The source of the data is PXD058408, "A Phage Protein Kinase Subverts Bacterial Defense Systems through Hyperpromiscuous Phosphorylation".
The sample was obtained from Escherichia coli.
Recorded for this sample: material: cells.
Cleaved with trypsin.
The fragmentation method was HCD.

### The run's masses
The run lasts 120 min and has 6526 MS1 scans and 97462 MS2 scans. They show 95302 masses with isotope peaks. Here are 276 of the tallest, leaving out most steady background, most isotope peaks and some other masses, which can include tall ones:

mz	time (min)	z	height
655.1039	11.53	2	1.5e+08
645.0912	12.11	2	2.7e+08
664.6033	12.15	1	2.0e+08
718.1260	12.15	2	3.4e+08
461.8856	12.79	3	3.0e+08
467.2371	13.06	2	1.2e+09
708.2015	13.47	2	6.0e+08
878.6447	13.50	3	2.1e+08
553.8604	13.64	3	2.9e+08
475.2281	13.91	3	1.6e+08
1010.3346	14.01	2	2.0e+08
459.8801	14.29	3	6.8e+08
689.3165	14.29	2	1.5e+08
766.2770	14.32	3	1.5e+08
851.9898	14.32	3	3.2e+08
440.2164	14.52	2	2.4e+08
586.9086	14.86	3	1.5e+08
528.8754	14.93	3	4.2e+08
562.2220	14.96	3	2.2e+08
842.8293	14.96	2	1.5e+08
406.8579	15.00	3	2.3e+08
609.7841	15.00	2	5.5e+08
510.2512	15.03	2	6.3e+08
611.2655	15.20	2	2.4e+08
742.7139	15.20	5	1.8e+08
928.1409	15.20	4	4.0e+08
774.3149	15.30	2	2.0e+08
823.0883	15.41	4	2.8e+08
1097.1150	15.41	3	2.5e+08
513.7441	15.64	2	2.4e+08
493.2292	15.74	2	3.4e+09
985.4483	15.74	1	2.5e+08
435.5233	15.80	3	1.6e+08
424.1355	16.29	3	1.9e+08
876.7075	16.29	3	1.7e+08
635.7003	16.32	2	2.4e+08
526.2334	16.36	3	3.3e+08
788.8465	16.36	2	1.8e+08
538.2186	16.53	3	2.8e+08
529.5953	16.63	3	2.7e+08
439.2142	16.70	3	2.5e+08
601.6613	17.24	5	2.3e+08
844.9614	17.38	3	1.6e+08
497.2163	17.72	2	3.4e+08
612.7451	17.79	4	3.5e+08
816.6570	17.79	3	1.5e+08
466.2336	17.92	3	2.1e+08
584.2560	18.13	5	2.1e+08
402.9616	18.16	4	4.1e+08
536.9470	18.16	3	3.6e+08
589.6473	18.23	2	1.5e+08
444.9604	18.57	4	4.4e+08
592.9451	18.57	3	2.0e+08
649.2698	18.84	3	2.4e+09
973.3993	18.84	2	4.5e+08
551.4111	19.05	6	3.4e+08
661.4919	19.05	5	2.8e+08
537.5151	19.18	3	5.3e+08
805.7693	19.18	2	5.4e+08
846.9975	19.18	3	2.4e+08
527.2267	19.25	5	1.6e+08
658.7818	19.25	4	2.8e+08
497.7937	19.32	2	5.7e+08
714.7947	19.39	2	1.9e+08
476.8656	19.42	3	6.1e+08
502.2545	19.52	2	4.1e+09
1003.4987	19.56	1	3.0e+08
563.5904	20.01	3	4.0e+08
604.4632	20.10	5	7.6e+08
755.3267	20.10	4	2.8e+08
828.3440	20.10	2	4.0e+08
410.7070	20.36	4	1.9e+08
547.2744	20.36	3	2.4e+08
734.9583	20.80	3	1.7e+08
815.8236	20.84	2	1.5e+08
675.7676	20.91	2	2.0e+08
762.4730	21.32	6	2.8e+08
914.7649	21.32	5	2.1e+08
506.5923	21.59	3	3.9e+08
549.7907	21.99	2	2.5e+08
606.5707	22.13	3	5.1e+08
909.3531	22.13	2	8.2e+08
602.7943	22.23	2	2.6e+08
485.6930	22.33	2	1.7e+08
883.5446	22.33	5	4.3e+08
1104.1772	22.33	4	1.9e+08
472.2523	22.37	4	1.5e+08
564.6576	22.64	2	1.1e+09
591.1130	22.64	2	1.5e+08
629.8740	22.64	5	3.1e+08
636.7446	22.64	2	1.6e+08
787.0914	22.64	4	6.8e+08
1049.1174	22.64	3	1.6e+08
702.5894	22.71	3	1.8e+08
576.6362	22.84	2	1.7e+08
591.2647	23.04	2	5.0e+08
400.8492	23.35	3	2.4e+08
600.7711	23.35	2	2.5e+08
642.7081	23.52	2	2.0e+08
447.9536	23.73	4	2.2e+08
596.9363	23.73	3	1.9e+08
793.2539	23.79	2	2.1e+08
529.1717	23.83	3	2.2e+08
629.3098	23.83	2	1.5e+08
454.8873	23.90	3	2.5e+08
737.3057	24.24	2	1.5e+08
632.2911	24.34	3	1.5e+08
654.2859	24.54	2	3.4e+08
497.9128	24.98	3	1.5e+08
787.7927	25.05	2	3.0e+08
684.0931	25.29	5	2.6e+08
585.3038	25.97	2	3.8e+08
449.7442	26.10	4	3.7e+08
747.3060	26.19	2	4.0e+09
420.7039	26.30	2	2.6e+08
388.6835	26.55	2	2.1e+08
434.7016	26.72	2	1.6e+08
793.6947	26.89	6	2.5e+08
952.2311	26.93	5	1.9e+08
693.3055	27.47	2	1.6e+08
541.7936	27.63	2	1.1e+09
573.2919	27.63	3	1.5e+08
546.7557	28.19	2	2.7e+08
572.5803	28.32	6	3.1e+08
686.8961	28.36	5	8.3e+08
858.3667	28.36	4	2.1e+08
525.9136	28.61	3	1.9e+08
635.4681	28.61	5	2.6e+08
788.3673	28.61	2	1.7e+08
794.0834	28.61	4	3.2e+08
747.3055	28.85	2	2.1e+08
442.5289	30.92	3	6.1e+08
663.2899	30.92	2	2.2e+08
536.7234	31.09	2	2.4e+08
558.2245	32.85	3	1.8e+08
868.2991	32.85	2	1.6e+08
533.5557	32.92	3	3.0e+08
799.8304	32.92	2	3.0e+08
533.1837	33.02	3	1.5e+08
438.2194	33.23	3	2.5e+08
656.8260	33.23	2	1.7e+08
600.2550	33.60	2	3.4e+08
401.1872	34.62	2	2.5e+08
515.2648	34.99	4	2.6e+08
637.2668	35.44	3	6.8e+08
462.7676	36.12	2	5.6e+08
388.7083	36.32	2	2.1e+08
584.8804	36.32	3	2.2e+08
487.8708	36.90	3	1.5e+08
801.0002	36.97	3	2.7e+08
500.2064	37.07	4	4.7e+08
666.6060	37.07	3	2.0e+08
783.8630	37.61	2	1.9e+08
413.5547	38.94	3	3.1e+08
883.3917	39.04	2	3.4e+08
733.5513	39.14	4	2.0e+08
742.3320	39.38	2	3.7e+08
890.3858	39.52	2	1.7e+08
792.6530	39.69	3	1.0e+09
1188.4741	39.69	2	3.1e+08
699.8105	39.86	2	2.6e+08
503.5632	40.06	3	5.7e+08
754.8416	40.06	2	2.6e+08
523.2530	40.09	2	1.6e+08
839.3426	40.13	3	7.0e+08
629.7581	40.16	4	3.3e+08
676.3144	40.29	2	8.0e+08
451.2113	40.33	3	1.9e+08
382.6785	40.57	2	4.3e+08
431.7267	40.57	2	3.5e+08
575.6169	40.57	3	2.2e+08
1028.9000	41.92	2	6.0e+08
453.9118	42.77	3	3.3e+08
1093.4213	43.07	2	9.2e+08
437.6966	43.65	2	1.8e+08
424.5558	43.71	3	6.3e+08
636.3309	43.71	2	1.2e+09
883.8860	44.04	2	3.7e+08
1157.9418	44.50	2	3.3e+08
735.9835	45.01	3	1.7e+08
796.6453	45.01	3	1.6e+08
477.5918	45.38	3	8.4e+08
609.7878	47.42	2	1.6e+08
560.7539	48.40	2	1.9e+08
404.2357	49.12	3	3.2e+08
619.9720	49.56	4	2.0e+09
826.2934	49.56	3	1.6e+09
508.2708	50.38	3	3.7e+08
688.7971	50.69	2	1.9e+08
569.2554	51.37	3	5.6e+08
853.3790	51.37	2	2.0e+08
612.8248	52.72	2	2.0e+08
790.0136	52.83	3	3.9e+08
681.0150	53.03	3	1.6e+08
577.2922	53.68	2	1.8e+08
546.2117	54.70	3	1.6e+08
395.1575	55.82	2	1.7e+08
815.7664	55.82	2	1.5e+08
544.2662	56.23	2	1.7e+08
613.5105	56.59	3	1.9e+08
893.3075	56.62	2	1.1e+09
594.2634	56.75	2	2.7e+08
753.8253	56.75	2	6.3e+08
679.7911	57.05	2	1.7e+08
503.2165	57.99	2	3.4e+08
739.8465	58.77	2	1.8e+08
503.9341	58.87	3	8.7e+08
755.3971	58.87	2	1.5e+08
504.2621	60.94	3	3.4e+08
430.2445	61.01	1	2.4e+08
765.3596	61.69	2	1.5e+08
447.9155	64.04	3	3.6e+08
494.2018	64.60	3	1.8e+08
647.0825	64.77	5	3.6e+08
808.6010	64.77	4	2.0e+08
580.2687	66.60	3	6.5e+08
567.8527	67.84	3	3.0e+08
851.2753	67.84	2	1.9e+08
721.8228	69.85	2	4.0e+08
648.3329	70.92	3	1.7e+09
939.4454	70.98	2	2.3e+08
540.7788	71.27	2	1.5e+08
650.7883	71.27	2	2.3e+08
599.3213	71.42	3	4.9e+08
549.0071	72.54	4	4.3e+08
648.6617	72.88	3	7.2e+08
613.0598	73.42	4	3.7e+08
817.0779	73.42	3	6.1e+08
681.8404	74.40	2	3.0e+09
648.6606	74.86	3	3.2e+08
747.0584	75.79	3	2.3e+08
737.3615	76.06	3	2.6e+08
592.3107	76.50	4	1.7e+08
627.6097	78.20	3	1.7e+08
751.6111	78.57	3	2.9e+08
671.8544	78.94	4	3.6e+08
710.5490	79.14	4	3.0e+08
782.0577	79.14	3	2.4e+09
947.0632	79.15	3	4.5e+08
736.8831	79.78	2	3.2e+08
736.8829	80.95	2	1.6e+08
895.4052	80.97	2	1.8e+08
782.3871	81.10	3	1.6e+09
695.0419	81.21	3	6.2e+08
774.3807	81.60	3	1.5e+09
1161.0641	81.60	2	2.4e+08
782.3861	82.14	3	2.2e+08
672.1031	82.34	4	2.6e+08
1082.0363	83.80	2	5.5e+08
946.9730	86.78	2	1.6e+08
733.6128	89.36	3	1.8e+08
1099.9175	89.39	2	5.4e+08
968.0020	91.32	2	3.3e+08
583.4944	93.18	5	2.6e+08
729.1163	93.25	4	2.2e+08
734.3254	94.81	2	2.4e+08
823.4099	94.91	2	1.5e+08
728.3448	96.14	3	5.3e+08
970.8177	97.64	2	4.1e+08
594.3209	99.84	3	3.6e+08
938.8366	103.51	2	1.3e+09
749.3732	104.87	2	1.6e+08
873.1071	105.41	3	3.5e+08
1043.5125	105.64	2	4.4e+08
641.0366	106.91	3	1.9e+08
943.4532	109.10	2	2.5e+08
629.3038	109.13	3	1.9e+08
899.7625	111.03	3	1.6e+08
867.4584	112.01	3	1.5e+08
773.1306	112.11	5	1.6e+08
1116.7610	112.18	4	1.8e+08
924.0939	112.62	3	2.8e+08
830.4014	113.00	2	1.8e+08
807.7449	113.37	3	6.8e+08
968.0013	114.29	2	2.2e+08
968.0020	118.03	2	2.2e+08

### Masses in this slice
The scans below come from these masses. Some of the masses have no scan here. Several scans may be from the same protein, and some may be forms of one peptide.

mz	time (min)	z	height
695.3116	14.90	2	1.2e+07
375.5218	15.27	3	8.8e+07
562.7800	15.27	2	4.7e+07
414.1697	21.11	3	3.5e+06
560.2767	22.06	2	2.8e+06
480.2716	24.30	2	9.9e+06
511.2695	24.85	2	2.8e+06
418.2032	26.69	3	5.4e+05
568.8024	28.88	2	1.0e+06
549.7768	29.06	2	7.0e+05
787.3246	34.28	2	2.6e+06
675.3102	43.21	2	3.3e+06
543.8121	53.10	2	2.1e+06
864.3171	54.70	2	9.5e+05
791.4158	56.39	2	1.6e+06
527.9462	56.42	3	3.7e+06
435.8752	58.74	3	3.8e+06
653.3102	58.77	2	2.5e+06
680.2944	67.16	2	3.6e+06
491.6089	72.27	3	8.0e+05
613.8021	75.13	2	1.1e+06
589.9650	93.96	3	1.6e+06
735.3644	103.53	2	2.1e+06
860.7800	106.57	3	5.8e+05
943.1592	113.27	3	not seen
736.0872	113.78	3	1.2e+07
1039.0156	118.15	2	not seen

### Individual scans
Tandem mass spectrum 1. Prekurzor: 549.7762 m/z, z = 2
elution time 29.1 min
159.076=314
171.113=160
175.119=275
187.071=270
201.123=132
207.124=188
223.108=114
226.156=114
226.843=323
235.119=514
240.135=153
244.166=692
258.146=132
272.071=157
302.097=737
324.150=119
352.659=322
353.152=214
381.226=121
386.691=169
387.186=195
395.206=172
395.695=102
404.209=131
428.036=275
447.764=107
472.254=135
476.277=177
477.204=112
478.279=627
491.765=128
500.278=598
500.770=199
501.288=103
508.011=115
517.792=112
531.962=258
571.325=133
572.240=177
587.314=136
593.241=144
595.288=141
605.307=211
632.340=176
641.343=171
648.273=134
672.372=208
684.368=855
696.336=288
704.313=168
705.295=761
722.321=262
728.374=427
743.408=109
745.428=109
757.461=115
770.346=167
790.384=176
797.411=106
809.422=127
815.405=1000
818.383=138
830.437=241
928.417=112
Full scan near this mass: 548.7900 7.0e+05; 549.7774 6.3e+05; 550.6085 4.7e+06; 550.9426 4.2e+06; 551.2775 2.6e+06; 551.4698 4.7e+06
Sequence: DADLPSPQQK (confidence 0.99)
Interpreted peaks: 159.076 -> a(2) | 187.071 -> b(2) | 258.146 -> y(2)-NH3 | 302.097 -> b(3) | 500.278 -> y(4) | 587.314 -> y(5) | 684.368 -> y(6)
Another precursor seems to contribute: QEVHGNGLSSYPHPK (3+, m/z 550.61): 244.166 -> y(2) | 381.226 -> y(3) | 478.279 -> y(4) | 641.343 -> y(5) | 722.321 -> b(7) | 728.374 -> y(6) | 815.405 -> y(7)

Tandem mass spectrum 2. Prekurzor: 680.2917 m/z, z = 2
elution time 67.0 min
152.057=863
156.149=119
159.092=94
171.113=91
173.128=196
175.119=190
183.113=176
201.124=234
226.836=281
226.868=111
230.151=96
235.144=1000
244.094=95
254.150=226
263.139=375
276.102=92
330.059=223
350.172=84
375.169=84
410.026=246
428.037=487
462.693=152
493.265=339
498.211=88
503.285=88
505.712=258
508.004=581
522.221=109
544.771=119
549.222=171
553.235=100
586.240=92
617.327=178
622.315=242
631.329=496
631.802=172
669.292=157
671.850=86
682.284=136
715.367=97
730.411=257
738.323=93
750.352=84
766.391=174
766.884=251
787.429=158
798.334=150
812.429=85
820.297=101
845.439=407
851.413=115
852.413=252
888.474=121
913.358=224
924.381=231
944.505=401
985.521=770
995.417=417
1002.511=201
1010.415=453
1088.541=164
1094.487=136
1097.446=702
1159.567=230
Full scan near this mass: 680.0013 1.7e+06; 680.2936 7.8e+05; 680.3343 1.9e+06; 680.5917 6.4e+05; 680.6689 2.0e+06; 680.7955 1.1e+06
Sequence: YVSPDEFDEMK (confidence 0.99)
Interpreted peaks: 235.144 -> a(2) | 263.139 -> b(2) | 350.172 -> b(3) | 505.712 -> y(8)++ | 522.221 -> y(4) | 549.222 -> y(9)++ | 669.292 -> y(5) | 798.334 -> y(6) | 913.358 -> y(7) | 1010.415 -> y(8) | 1097.446 -> y(9)
Another precursor seems to contribute: SEQHAQGADAVVDLNNELK (3+, m/z 680.00): 503.285 -> y(4) | 553.235 -> b(5) | 617.327 -> y(5) | 730.411 -> y(6) | 845.439 -> y(7) | 924.381 -> b(9) | 944.505 -> y(8) | 995.417 -> b(10) | 1094.487 -> b(11)

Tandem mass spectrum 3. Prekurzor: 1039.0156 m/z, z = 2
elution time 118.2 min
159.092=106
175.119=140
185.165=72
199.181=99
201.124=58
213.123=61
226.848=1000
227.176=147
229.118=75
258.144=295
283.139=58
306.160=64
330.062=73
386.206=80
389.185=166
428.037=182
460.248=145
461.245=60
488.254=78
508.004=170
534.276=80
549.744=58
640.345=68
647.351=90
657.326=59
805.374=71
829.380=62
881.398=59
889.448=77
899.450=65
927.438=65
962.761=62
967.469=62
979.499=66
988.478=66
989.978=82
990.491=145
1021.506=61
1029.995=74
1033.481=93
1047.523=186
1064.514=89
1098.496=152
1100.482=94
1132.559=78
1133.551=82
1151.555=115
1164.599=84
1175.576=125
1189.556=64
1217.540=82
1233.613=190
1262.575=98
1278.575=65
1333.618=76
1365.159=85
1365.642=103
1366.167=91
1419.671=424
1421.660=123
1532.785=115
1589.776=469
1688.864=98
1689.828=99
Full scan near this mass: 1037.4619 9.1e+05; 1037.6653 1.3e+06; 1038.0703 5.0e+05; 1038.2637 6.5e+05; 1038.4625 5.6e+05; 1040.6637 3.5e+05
Sequence: SGLMVGLGETNEEIIEVMR (confidence 0.99)
Interpreted peaks: 175.119 -> y(1) | 258.144 -> b(3) | 306.160 -> y(2) | 389.185 -> b(4) | 488.254 -> b(5) | 534.276 -> y(4) | 640.345 -> b(7)-H2O | 647.351 -> y(5) | 1029.995 -> precursor-H2O++ | 1132.559 -> y(9) | 1233.613 -> y(10) | 1419.671 -> y(12) | 1532.785 -> y(13) | 1589.776 -> y(14) | 1688.864 -> y(15)

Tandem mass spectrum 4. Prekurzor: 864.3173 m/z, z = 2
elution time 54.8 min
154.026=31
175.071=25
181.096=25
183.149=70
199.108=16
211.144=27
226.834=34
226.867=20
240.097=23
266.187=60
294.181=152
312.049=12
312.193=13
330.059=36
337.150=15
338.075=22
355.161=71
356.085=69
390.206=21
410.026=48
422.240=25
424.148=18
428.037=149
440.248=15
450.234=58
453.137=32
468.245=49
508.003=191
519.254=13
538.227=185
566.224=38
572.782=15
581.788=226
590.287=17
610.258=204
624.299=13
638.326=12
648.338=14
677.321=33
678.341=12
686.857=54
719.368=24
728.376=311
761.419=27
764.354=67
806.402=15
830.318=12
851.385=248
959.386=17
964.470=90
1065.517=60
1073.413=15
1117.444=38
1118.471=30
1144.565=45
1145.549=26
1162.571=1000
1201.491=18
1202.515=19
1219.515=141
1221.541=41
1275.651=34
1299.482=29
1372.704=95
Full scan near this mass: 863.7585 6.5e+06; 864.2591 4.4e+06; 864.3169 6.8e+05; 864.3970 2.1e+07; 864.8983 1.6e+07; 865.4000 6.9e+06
Sequence: no confident match

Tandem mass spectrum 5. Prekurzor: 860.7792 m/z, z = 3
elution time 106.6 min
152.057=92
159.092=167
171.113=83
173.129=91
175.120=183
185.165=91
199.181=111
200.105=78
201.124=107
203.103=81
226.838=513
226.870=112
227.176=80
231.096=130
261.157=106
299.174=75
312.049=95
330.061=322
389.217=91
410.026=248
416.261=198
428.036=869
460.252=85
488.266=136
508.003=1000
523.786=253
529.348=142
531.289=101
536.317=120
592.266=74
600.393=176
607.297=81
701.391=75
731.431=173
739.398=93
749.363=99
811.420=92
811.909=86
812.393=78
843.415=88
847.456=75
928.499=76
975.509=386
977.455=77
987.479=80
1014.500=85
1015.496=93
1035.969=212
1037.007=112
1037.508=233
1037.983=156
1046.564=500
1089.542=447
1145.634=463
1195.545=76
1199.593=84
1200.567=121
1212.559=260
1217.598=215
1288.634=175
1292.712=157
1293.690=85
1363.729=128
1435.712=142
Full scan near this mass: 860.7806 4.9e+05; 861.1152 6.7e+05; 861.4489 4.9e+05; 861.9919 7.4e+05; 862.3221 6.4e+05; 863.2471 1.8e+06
Sequence: LLTAHPDVQAVFAQNDEMALGALR (confidence 0.99)
Interpreted peaks: 171.113 -> internal AV | 175.120 -> y(1) | 199.181 -> a(2) | 200.105 -> internal QA | 227.176 -> b(2) | 299.174 -> internal VQA | 389.217 -> internal AVFA | 416.261 -> y(4) | 488.266 -> b(9)++ | 523.786 -> b(10)++ | 529.348 -> y(5) | 536.317 -> b(5) | 600.393 -> y(6) | 731.431 -> y(7) | 847.456 -> b(8) | 975.509 -> b(9) | 1014.500 -> y(19)-NH3++ | 1046.564 -> b(10) | 1089.542 -> y(10) | 1145.634 -> b(11) | 1199.593 -> y(11)-H2O | 1200.567 -> y(11)-NH3 | 1217.598 -> y(11) | 1288.634 -> y(12) | 1292.712 -> b(12) | 1363.729 -> b(13) | 1435.712 -> y(13)

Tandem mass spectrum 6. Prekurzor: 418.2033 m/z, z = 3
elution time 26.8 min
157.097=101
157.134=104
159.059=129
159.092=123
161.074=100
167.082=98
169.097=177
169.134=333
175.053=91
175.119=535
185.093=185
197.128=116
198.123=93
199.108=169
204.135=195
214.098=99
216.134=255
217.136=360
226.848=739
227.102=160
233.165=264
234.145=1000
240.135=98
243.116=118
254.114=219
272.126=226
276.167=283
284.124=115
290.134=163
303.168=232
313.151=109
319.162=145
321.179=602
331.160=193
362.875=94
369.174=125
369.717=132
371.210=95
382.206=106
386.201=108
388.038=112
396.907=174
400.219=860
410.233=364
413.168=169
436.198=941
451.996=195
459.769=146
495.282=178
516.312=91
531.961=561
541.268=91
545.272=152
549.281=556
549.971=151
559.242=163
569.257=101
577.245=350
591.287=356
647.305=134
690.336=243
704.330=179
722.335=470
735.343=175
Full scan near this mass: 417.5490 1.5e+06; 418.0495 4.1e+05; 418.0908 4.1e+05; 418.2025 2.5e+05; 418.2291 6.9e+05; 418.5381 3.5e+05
Sequence: YKPEGELC(cam)TR (confidence 0.99)
Interpreted peaks: 175.119 -> y(1) | 276.167 -> y(2) | 371.210 -> b(3)-H2O | 436.198 -> y(3) | 545.272 -> y(9)++ | 549.281 -> y(4) | 704.330 -> b(6) | 735.343 -> y(6)

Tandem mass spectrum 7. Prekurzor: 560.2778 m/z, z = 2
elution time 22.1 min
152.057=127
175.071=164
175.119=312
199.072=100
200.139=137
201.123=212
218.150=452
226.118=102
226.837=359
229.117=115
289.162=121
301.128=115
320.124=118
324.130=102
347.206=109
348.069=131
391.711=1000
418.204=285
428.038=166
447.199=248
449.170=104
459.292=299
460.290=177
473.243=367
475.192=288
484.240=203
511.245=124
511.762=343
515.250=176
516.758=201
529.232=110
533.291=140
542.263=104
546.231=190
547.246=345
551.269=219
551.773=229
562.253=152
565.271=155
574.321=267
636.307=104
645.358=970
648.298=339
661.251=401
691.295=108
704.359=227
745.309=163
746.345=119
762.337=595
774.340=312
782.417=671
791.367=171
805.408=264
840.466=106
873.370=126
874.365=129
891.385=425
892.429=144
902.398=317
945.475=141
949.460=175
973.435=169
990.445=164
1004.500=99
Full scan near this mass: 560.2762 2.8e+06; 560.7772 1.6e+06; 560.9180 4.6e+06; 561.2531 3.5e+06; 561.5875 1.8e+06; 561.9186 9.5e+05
Sequence: SSYHADLQAK (confidence 0.99)
Interpreted peaks: 175.071 -> b(2) | 200.139 -> y(2)-H2O | 201.123 -> y(2)-NH3 | 218.150 -> y(2) | 229.117 -> internal DL | 301.128 -> internal YH | 320.124 -> b(3)-H2O | 324.130 -> internal HAD | 391.711 -> y(7)++ | 447.199 -> a(4) | 459.292 -> y(4) | 473.243 -> y(8)++ | 475.192 -> b(4) | 516.758 -> y(9)++ | 546.231 -> b(5) | 551.269 -> precursor-H2O++ | 551.773 -> precursor-H2O++ 13C | 574.321 -> y(5) | 645.358 -> y(6) | 661.251 -> b(6) | 746.345 -> a(7) | 774.340 -> b(7) | 782.417 -> y(7) | 902.398 -> b(8) | 945.475 -> y(8) | 973.435 -> b(9)
Another precursor seems to contribute: GNGSTEDLTAR (2+, m/z 560.76): 175.119 -> y(1) | 347.206 -> y(3) | 460.290 -> y(4) | 704.359 -> y(6) | 805.408 -> y(7) | 949.460 -> y(9)

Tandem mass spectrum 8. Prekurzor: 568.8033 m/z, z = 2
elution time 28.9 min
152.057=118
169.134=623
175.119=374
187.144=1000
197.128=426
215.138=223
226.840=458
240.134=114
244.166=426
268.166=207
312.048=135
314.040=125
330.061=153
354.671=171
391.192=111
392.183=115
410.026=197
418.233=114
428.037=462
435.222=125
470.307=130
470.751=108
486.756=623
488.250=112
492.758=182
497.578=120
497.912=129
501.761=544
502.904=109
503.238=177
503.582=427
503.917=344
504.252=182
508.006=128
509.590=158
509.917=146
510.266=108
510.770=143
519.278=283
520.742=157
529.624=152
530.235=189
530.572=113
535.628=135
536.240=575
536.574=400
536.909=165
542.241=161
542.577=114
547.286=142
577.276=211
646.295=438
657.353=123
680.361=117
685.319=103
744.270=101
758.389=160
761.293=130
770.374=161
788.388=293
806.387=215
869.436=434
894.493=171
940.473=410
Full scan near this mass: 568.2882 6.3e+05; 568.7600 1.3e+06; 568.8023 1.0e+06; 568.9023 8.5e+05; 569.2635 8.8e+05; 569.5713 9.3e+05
Sequence: PVAPDANEPVK (confidence 0.30)
Interpreted peaks: 169.134 -> a(2) | 197.128 -> b(2) | 268.166 -> b(3) | 435.222 -> y(8)++ | 657.353 -> y(6) | 869.436 -> y(8) | 940.473 -> y(9)

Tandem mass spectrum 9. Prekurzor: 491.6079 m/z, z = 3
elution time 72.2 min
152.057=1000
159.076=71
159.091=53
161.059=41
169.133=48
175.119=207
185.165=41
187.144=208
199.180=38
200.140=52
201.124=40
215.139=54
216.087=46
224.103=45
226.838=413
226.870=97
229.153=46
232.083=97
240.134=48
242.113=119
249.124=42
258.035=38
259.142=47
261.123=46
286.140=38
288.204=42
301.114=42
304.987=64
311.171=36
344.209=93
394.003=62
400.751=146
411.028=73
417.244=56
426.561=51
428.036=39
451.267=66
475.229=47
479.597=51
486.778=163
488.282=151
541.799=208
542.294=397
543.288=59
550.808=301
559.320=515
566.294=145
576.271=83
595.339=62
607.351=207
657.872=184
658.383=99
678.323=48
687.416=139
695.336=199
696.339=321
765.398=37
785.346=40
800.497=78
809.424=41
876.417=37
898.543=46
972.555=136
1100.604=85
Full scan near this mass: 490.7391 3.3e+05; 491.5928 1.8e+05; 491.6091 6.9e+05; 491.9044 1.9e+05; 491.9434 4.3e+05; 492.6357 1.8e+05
Sequence: GTTLQGDLKAAIER (confidence 0.99)
Interpreted peaks: 159.076 -> b(2) | 175.119 -> y(1) | 187.144 -> internal TL-CO | 200.140 -> internal KA | 215.139 -> internal TL | 242.113 -> b(3)-H2O | 301.114 -> internal QGD | 344.209 -> y(6)++ | 400.751 -> y(7)++ | 417.244 -> y(3) | 486.778 -> y(9)++ | 488.282 -> y(4) | 541.799 -> y(10)-H2O++ | 542.294 -> y(5)-NH3 | 550.808 -> y(10)++ | 559.320 -> y(5) | 607.351 -> y(11)++ | 657.872 -> y(12)++ | 687.416 -> y(6) | 800.497 -> y(7) | 972.555 -> y(9) | 1100.604 -> y(10)
Another precursor seems to contribute: DGLEDYIR (2+, m/z 490.74): 286.140 -> b(3) | 288.204 -> y(2) | 451.267 -> y(3) | 566.294 -> y(4) | 695.336 -> y(5)

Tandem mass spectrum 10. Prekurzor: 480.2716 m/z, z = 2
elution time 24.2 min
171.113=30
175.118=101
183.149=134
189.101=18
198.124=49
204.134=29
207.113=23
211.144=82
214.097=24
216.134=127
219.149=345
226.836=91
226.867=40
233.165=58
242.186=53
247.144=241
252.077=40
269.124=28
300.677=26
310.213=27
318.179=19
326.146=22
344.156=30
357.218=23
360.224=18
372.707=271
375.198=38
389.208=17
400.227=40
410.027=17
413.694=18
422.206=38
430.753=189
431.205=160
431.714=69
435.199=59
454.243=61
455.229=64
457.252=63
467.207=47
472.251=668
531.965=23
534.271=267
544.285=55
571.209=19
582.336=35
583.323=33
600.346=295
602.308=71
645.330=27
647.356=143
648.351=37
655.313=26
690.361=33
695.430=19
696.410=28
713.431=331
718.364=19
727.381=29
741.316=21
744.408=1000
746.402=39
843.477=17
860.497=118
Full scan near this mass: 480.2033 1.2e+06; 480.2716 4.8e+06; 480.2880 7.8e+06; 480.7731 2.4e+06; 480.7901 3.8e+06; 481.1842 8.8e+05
Sequence: SKPIVMER (confidence 0.99)
Interpreted peaks: 175.118 -> y(1) | 198.124 -> b(2)-H2O | 216.134 -> b(2) | 310.213 -> internal PIV | 372.707 -> y(6)++ | 435.199 -> y(3) | 534.271 -> y(4) | 647.356 -> y(5) | 727.381 -> y(6)-NH3 | 744.408 -> y(6)
Another precursor seems to contribute: VFIKPGNGK (2+, m/z 480.29): 204.134 -> y(2) | 247.144 -> b(2) | 318.179 -> y(3) | 375.198 -> y(4) | 472.251 -> y(5) | 600.346 -> y(6) | 713.431 -> y(7) | 860.497 -> y(8)

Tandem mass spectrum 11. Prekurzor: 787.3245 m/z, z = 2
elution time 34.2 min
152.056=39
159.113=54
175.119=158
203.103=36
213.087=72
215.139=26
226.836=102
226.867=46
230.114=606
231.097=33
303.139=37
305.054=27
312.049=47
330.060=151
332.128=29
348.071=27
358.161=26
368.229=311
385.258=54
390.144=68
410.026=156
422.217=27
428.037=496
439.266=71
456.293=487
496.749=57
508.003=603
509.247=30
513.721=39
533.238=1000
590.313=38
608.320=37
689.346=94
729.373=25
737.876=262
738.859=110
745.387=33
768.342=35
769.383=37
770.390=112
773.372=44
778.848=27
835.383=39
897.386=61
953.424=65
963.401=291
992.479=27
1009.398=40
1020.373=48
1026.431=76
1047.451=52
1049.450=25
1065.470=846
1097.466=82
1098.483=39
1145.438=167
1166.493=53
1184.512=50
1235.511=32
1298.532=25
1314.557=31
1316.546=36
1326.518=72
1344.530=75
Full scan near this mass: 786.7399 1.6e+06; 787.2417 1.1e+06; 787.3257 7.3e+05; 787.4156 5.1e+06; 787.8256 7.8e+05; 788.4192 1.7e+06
Sequence: NGLHSVC(cam)EEASC(cam)PN (confidence 0.99)
Interpreted peaks: 213.087 -> y(2)-NH3 | 230.114 -> y(2) | 390.144 -> y(3) | 422.217 -> b(4) | 509.247 -> b(5) | 513.721 -> b(9)++ | 590.313 -> b(6)-H2O | 608.320 -> b(6) | 768.342 -> b(7) | 897.386 -> b(8) | 1009.398 -> b(9)-NH3 | 1026.431 -> b(9) | 1097.466 -> b(10) | 1166.493 -> b(11)-H2O | 1184.512 -> b(11) | 1326.518 -> b(12)-H2O | 1344.530 -> b(12)

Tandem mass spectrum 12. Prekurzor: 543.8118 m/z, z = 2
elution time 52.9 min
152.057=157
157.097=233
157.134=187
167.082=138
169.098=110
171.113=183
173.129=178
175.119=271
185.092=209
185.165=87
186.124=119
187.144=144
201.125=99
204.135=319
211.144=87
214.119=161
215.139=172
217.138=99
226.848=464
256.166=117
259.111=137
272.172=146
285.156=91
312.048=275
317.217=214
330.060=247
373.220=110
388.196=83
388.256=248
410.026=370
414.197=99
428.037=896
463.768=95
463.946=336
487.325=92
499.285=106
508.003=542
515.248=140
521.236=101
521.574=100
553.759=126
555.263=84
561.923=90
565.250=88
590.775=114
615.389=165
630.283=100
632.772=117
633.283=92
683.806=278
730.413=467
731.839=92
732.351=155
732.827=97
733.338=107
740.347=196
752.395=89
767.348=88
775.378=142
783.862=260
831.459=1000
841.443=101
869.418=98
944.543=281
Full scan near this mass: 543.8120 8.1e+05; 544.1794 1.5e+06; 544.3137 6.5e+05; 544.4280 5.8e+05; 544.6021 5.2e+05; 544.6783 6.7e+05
Sequence: AALTDQVALGK (confidence 0.99)
Interpreted peaks: 186.124 -> y(2)-H2O | 204.135 -> y(2) | 256.166 -> b(3) | 317.217 -> y(3) | 388.256 -> y(4) | 414.197 -> internal DQVA | 463.768 -> y(9)-H2O++ | 487.325 -> y(5) | 499.285 -> y(10)-H2O++ | 615.389 -> y(6) | 730.413 -> y(7) | 752.395 -> b(8)-H2O | 831.459 -> y(8) | 944.543 -> y(9)

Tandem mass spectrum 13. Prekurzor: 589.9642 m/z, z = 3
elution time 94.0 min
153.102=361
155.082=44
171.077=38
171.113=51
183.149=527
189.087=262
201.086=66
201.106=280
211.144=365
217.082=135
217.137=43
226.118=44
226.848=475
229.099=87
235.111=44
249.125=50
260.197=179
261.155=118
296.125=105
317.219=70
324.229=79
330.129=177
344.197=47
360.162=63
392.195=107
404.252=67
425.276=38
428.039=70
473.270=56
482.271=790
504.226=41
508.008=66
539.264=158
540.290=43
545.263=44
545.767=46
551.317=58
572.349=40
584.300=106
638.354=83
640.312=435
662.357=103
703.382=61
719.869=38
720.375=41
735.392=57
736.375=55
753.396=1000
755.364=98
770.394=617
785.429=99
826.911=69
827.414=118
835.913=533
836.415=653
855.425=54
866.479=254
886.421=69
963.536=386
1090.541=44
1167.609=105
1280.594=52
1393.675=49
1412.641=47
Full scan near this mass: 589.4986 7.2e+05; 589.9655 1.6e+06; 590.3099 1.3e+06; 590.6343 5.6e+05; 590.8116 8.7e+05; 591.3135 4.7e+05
Sequence: PMTDRPGLDFSFSGLK (confidence 0.99)
Interpreted peaks: 201.106 -> a(2) | 229.099 -> b(2) | 260.197 -> y(2) | 317.219 -> y(3) | 404.252 -> y(4) | 504.226 -> internal MTDR | 551.317 -> y(5) | 584.300 -> y(11)++ | 638.354 -> y(6) | 662.357 -> y(12)++ | 719.869 -> y(13)++ | 720.375 -> y(13)++ 13C | 755.364 -> b(7) | 770.394 -> y(14)++ | 785.429 -> y(7) | 826.911 -> y(15)-H2O++ | 827.414 -> y(15)-NH3++ | 835.913 -> y(15)++ | 836.415 -> y(15)++ 13C | 1167.609 -> y(11)

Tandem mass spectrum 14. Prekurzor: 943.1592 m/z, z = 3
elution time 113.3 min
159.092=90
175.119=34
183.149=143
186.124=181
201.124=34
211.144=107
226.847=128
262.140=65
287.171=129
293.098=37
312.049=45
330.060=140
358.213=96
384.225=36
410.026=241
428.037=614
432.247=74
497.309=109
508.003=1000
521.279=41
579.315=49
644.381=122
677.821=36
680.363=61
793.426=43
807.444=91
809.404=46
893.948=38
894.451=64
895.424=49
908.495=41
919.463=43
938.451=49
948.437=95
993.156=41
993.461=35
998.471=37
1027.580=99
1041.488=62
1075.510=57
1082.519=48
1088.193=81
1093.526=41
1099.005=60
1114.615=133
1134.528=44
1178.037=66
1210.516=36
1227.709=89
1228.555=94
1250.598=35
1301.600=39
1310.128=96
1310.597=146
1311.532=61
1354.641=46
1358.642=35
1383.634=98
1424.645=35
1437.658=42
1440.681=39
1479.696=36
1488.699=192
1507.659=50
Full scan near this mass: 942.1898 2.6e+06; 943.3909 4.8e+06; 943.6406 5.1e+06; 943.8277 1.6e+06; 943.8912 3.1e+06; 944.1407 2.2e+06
Sequence: DVTAHAAATVSSWGFVISPEQILQTAK (confidence 0.60)
Interpreted peaks: 159.092 -> imm W | 201.124 -> y(2)-NH3 | 677.821 -> b(14)++ | 919.463 -> b(10)-H2O | 1027.580 -> y(9) | 1093.526 -> b(12)-H2O | 1114.615 -> y(10) | 1227.709 -> y(11) | 1354.641 -> b(14)

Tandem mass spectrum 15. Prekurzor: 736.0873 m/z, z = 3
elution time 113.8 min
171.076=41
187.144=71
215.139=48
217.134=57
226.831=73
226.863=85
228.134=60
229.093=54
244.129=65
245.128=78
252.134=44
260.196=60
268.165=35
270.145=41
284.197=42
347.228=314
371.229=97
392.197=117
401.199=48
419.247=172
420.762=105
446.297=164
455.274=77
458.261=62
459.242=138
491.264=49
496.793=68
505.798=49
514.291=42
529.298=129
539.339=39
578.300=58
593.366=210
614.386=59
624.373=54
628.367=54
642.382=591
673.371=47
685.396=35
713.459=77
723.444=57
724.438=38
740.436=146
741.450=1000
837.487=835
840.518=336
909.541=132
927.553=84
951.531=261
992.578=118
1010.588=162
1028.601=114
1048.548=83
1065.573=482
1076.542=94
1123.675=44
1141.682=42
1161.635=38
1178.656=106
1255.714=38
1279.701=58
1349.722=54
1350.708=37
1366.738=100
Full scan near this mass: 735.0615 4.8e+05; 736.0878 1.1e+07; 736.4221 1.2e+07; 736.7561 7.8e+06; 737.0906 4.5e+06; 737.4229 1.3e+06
Sequence: KDTIALVVSTLNNPFFVSLK (confidence 0.99)
Interpreted peaks: 215.139 -> y(4)-NH3++ | 217.134 -> internal PF-CO | 228.134 -> internal LN | 229.093 -> internal NN | 244.129 -> b(2) | 245.128 -> internal PF | 260.196 -> y(2) | 284.197 -> internal ALV | 347.228 -> y(3) | 371.229 -> b(7)++ | 392.197 -> internal PFF | 419.247 -> y(7)++ | 420.762 -> b(8)++ | 446.297 -> y(4) | 455.274 -> b(9)-H2O++ | 458.261 -> b(4) | 491.264 -> internal PFFV | 505.798 -> b(10)-H2O++ | 529.298 -> b(5) | 578.300 -> internal PFFVS | 593.366 -> y(5) | 614.386 -> a(6) | 624.373 -> b(6)-H2O | 628.367 -> b(12)++ | 642.382 -> b(6) | 713.459 -> a(7) | 723.444 -> b(7)-H2O | 740.436 -> y(6) | 741.450 -> b(7) | 837.487 -> y(7) | 840.518 -> b(8) | 909.541 -> b(9)-H2O | 927.553 -> b(9) | 951.531 -> y(8) | 1010.588 -> b(10)-H2O | 1028.601 -> b(10) | 1048.548 -> y(9)-NH3 | 1065.573 -> y(9) | 1123.675 -> b(11)-H2O | 1141.682 -> b(11) | 1161.635 -> y(10)-NH3 | 1178.656 -> y(10) | 1255.714 -> b(12) | 1279.701 -> y(11) | 1349.722 -> y(12)-NH3 | 1366.738 -> y(12)

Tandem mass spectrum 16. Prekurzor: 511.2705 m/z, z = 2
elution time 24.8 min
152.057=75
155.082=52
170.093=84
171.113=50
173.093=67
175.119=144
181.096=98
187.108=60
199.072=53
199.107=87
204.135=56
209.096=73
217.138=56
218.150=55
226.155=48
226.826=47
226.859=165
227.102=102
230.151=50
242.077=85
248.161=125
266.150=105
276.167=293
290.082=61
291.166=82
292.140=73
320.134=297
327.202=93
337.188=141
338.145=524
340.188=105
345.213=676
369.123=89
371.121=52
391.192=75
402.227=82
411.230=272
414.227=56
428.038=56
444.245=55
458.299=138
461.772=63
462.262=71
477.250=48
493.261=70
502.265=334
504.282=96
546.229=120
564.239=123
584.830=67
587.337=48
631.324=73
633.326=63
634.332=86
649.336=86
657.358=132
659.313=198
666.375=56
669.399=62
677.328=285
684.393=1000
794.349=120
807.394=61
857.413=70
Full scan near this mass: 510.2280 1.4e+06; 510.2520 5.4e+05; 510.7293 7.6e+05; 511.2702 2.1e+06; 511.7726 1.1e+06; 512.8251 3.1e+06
Sequence: EAHPEIPTK (confidence 0.99)
Interpreted peaks: 171.113 -> internal PT-CO | 173.093 -> a(2) | 181.096 -> internal PT-H2O | 199.107 -> internal PT | 209.096 -> b(4)-H2O++ | 227.102 -> internal PE | 230.151 -> y(2)-H2O | 248.161 -> y(2) | 320.134 -> b(3)-H2O | 327.202 -> y(3)-H2O | 338.145 -> b(3) | 340.188 -> internal PEI | 345.213 -> y(3) | 402.227 -> y(7)-H2O++ | 411.230 -> y(7)++ | 458.299 -> y(4) | 502.265 -> precursor-H2O++ | 546.229 -> b(5)-H2O | 564.239 -> b(5) | 587.337 -> y(5) | 659.313 -> b(6)-H2O | 666.375 -> y(6)-H2O | 677.328 -> b(6) | 684.393 -> y(6) | 857.413 -> b(8)-H2O

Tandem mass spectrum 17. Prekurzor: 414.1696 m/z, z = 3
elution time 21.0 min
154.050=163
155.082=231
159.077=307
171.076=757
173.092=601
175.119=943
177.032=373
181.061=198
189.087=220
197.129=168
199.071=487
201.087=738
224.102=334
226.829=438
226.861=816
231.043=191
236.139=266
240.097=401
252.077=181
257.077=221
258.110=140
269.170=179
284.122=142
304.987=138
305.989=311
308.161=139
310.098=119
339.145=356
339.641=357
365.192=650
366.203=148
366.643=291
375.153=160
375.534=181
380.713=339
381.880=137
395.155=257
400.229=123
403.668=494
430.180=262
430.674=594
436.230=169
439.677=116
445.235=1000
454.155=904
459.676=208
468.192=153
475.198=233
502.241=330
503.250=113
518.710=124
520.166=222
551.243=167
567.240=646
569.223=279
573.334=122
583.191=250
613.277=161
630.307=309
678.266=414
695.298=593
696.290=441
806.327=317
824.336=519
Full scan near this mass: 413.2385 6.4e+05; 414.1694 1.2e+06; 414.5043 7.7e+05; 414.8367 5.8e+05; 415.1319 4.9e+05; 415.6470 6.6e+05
Sequence: ESAEQIC(gsh)R (confidence 0.40)
Interpreted peaks: 175.119 -> y(1) | 189.087 -> a(2) | 199.071 -> b(2)-H2O | 468.192 -> y(5)-H2O++ | 583.191 -> y(2) | 678.266 -> y(3)-H2O | 696.290 -> y(3) | 806.327 -> y(4)-H2O | 824.336 -> y(4)

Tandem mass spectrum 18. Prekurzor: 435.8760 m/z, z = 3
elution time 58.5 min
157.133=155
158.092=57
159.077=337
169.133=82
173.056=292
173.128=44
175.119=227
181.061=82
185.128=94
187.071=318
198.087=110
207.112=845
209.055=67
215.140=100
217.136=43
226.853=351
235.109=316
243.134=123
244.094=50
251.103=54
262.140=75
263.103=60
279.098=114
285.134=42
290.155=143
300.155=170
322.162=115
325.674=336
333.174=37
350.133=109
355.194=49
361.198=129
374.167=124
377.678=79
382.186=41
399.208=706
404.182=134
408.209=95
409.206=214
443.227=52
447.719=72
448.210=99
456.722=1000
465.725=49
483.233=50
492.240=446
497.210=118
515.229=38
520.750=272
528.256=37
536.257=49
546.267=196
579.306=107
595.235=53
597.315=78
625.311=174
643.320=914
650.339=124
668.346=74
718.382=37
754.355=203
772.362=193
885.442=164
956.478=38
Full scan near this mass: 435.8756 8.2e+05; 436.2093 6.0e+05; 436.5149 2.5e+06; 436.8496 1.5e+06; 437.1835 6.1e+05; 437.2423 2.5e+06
Sequence: AYDALEPHFDK (confidence 0.99)
Interpreted peaks: 207.112 -> a(2) | 235.109 -> b(2) | 262.140 -> y(2) | 300.155 -> internal DAL | 322.162 -> y(5)++ | 350.133 -> b(3) | 377.678 -> y(6)-H2O++ | 382.186 -> internal PHF | 409.206 -> y(3) | 443.227 -> y(7)++ | 497.210 -> internal PHFD | 528.256 -> y(4)-H2O | 536.257 -> y(9)++ | 546.267 -> y(4) | 625.311 -> y(5)-H2O | 643.320 -> y(5) | 754.355 -> y(6)-H2O | 772.362 -> y(6) | 885.442 -> y(7) | 956.478 -> y(8)

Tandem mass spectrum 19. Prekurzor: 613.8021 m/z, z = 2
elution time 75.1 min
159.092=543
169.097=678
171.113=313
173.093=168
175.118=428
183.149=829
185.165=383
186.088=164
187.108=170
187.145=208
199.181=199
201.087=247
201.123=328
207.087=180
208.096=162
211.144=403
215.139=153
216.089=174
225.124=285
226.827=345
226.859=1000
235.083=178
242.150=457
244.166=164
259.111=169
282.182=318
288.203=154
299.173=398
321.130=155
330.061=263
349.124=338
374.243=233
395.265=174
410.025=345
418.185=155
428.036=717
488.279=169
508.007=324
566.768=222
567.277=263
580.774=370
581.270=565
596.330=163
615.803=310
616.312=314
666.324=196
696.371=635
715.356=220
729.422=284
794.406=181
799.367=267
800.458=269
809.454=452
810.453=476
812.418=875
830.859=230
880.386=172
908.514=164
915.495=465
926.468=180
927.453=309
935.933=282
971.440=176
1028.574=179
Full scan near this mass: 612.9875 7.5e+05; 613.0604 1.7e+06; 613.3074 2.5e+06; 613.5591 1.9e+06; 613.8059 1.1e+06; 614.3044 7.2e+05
Sequence: EKM(ox)GEFAELR picked at isotope +1 (confidence 0.35)
Interpreted peaks: 175.118 -> y(1) | 288.203 -> y(2) | 488.279 -> y(4)

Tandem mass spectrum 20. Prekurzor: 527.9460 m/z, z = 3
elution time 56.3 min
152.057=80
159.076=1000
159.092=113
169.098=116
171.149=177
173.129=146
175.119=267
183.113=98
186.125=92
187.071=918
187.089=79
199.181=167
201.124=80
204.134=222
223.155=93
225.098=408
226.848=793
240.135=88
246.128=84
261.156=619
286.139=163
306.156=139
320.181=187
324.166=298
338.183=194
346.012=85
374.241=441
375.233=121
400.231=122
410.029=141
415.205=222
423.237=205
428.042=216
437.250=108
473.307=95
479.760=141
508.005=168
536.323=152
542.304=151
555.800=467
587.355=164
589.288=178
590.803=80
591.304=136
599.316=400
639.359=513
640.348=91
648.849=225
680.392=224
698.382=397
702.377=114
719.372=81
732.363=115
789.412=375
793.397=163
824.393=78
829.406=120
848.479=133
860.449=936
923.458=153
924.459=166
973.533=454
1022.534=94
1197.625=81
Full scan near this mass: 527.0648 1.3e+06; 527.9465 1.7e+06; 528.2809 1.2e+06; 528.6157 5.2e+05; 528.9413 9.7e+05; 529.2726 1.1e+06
Sequence: GEVVSHIASDNVLGGK (confidence 0.99)
Interpreted peaks: 159.076 -> a(2) | 186.125 -> y(2)-H2O | 187.071 -> b(2) | 204.134 -> y(2) | 225.098 -> internal SH | 261.156 -> y(3) | 286.139 -> b(3) | 306.156 -> internal VSH-H2O | 324.166 -> internal VSH | 338.183 -> internal SHI | 374.241 -> y(4) | 423.237 -> internal VVSH | 437.250 -> internal VSHI | 473.307 -> y(5) | 555.800 -> y(11)++ | 587.355 -> y(6) | 590.803 -> y(12)-NH3++ | 599.316 -> y(12)++ | 648.849 -> y(13)++ | 698.382 -> y(14)++ | 702.377 -> y(7) | 789.412 -> y(8) | 860.449 -> y(9) | 973.533 -> y(10) | 1197.625 -> y(12)

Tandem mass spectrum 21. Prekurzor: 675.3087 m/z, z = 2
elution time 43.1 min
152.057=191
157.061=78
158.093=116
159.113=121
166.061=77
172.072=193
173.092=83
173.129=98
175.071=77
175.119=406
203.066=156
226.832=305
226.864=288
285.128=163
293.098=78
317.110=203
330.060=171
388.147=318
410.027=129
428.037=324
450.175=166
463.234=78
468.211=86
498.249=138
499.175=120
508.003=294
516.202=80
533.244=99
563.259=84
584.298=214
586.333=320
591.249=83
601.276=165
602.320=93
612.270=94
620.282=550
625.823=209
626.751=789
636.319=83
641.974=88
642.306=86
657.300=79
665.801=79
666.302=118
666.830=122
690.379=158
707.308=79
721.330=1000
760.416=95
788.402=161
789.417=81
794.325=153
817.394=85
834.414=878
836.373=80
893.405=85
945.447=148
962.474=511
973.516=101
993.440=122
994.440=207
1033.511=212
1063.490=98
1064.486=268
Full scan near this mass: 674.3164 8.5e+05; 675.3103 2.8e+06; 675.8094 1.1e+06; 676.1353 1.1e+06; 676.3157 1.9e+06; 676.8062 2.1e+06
Sequence: SDNAQLTGLC(cam)DR (confidence 0.99)
Interpreted peaks: 158.093 -> y(1)-NH3 | 175.071 -> a(2) | 175.119 -> y(1) | 203.066 -> b(2) | 317.110 -> b(3) | 388.147 -> b(4) | 450.175 -> y(3) | 499.175 -> b(5)-NH3 | 516.202 -> b(5) | 563.259 -> y(4) | 620.282 -> y(5) | 666.302 -> precursor-H2O++ | 721.330 -> y(6) | 817.394 -> y(7)-NH3 | 834.414 -> y(7) | 945.447 -> y(8)-NH3 | 962.474 -> y(8) | 1033.511 -> y(9)

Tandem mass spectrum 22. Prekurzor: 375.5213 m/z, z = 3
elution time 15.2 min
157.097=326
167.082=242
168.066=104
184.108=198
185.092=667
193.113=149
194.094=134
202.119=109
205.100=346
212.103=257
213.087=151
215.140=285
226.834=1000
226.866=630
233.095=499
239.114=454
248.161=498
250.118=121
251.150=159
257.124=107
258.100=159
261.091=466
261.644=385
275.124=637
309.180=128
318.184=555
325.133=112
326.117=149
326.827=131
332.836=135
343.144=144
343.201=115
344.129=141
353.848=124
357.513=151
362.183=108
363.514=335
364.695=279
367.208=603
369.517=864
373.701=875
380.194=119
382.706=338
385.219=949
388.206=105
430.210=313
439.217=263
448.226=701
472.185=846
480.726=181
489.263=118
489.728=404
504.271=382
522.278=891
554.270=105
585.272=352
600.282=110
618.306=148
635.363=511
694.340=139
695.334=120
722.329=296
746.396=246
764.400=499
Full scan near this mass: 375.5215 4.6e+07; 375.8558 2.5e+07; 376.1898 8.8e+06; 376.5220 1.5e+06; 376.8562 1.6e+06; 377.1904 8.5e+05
Sequence: QTMEIHHTK (confidence 0.99)
Interpreted peaks: 184.108 -> y(3)-H2O++ | 193.113 -> y(3)++ | 202.119 -> a(2) | 205.100 -> internal TM-CO | 212.103 -> b(2)-H2O | 213.087 -> b(2)-NH3 | 233.095 -> internal TM | 239.114 -> internal HT | 248.161 -> y(2) | 251.150 -> internal IH | 261.091 -> internal ME | 261.644 -> y(4)++ | 275.124 -> internal HH | 309.180 -> y(5)-H2O++ | 318.184 -> y(5)++ | 332.836 -> y(8)+++ | 343.144 -> b(3)-H2O | 344.129 -> b(3)-NH3 | 362.183 -> internal EIH-H2O | 367.208 -> y(3)-H2O | 369.517 -> precursor-H2O+++ | 373.701 -> y(6)-H2O++ | 380.194 -> internal EIH | 382.706 -> y(6)++ | 385.219 -> y(3) | 439.217 -> y(7)-H2O++ | 448.226 -> y(7)++ | 472.185 -> b(4)-H2O | 480.726 -> b(8)-H2O++ | 489.728 -> b(8)++ | 504.271 -> y(4)-H2O | 522.278 -> y(4) | 585.272 -> b(5)-H2O | 635.363 -> y(5) | 722.329 -> b(6)-H2O | 746.396 -> y(6)-H2O | 764.400 -> y(6)

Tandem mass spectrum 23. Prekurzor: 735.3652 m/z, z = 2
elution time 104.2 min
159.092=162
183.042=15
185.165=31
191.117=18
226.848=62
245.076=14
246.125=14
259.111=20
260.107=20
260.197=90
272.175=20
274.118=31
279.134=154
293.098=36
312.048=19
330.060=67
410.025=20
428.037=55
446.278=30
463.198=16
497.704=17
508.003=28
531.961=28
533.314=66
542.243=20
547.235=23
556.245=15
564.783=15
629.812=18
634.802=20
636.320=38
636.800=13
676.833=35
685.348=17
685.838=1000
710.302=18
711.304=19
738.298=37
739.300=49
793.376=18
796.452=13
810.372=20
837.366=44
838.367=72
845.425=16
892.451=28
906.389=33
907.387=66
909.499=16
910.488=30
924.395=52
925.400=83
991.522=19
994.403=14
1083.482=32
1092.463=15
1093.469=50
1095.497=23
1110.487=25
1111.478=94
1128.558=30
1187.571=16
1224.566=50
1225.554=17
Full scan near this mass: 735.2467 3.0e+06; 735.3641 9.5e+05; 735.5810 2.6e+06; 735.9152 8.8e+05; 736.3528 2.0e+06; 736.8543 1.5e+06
Sequence: AFMQVVEADMLSK picked at isotope +1 (confidence 0.60)
Interpreted peaks: 191.117 -> a(2) | 793.376 -> y(7) | 892.451 -> y(8) | 991.522 -> y(9)

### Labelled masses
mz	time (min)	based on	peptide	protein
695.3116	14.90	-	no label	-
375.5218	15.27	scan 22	QTMEIHHTK	sodA
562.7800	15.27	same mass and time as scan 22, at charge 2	QTMEIHHTK	sodA
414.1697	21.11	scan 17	ESAEQIC(gsh)R (only a guess)	rluB, if the peptide is right
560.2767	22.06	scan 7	SSYHADLQAK	lipA
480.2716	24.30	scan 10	SKPIVMER	lipA
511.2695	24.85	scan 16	EAHPEIPTK	lipA
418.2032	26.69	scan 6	YKPEGELC(cam)TR	rluB
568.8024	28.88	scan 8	PVAPDANEPVK (only a guess)	lipA, if the peptide is right
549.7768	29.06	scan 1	DADLPSPQQK	hemN
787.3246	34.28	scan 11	NGLHSVC(cam)EEASC(cam)PN	lipA
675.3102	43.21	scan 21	SDNAQLTGLC(cam)DR	rnt
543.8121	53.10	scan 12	AALTDQVALGK	-
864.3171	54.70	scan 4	no label	-
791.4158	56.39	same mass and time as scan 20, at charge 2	GEVVSHIASDNVLGGK	rbsB
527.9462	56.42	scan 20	GEVVSHIASDNVLGGK	rbsB
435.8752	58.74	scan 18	AYDALEPHFDK	sodA
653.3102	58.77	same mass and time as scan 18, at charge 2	AYDALEPHFDK	sodA
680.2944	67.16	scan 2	YVSPDEFDEMK	lipA
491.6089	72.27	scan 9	GTTLQGDLKAAIER	sodA
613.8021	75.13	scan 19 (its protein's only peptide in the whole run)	EKM(ox)GEFAELR picked at isotope +1 (only a guess)	mutS, if the peptide is right (rests on one peptide)
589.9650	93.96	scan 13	PMTDRPGLDFSFSGLK	tsaD
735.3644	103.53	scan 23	AFMQVVEADMLSK picked at isotope +1 (uncertain)	-
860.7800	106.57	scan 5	LLTAHPDVQAVFAQNDEMALGALR	rbsB
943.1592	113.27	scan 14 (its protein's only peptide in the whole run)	DVTAHAAATVSSWGFVISPEQILQTAK (uncertain)	btsT, if the peptide is right (rests on one peptide)
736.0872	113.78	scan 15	KDTIALVVSTLNNPFFVSLK	rbsB
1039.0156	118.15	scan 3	SGLMVGLGETNEEIIEVMR	lipA

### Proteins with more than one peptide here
- Scans 2, 3, 7, 10, 11 and 16: 6 peptides of Lipoyl synthase (lipA, P60718). These scans cover residues 2-9, 62-75, 223-250, 278-288 and 307-316 of its 321 residues. Scan 8 may belong here too.
- Scans 5, 15 and 20: 3 peptides of Ribose import binding protein RbsB (rbsB, P02925). These scans cover residues 26-45, 120-135 and 201-224 of its 296 residues.
- Scans 9, 18 and 22: 3 peptides of Superoxide dismutase [Mn] (sodA, P66828). These scans cover residues 11-30 and 92-105 of its 206 residues.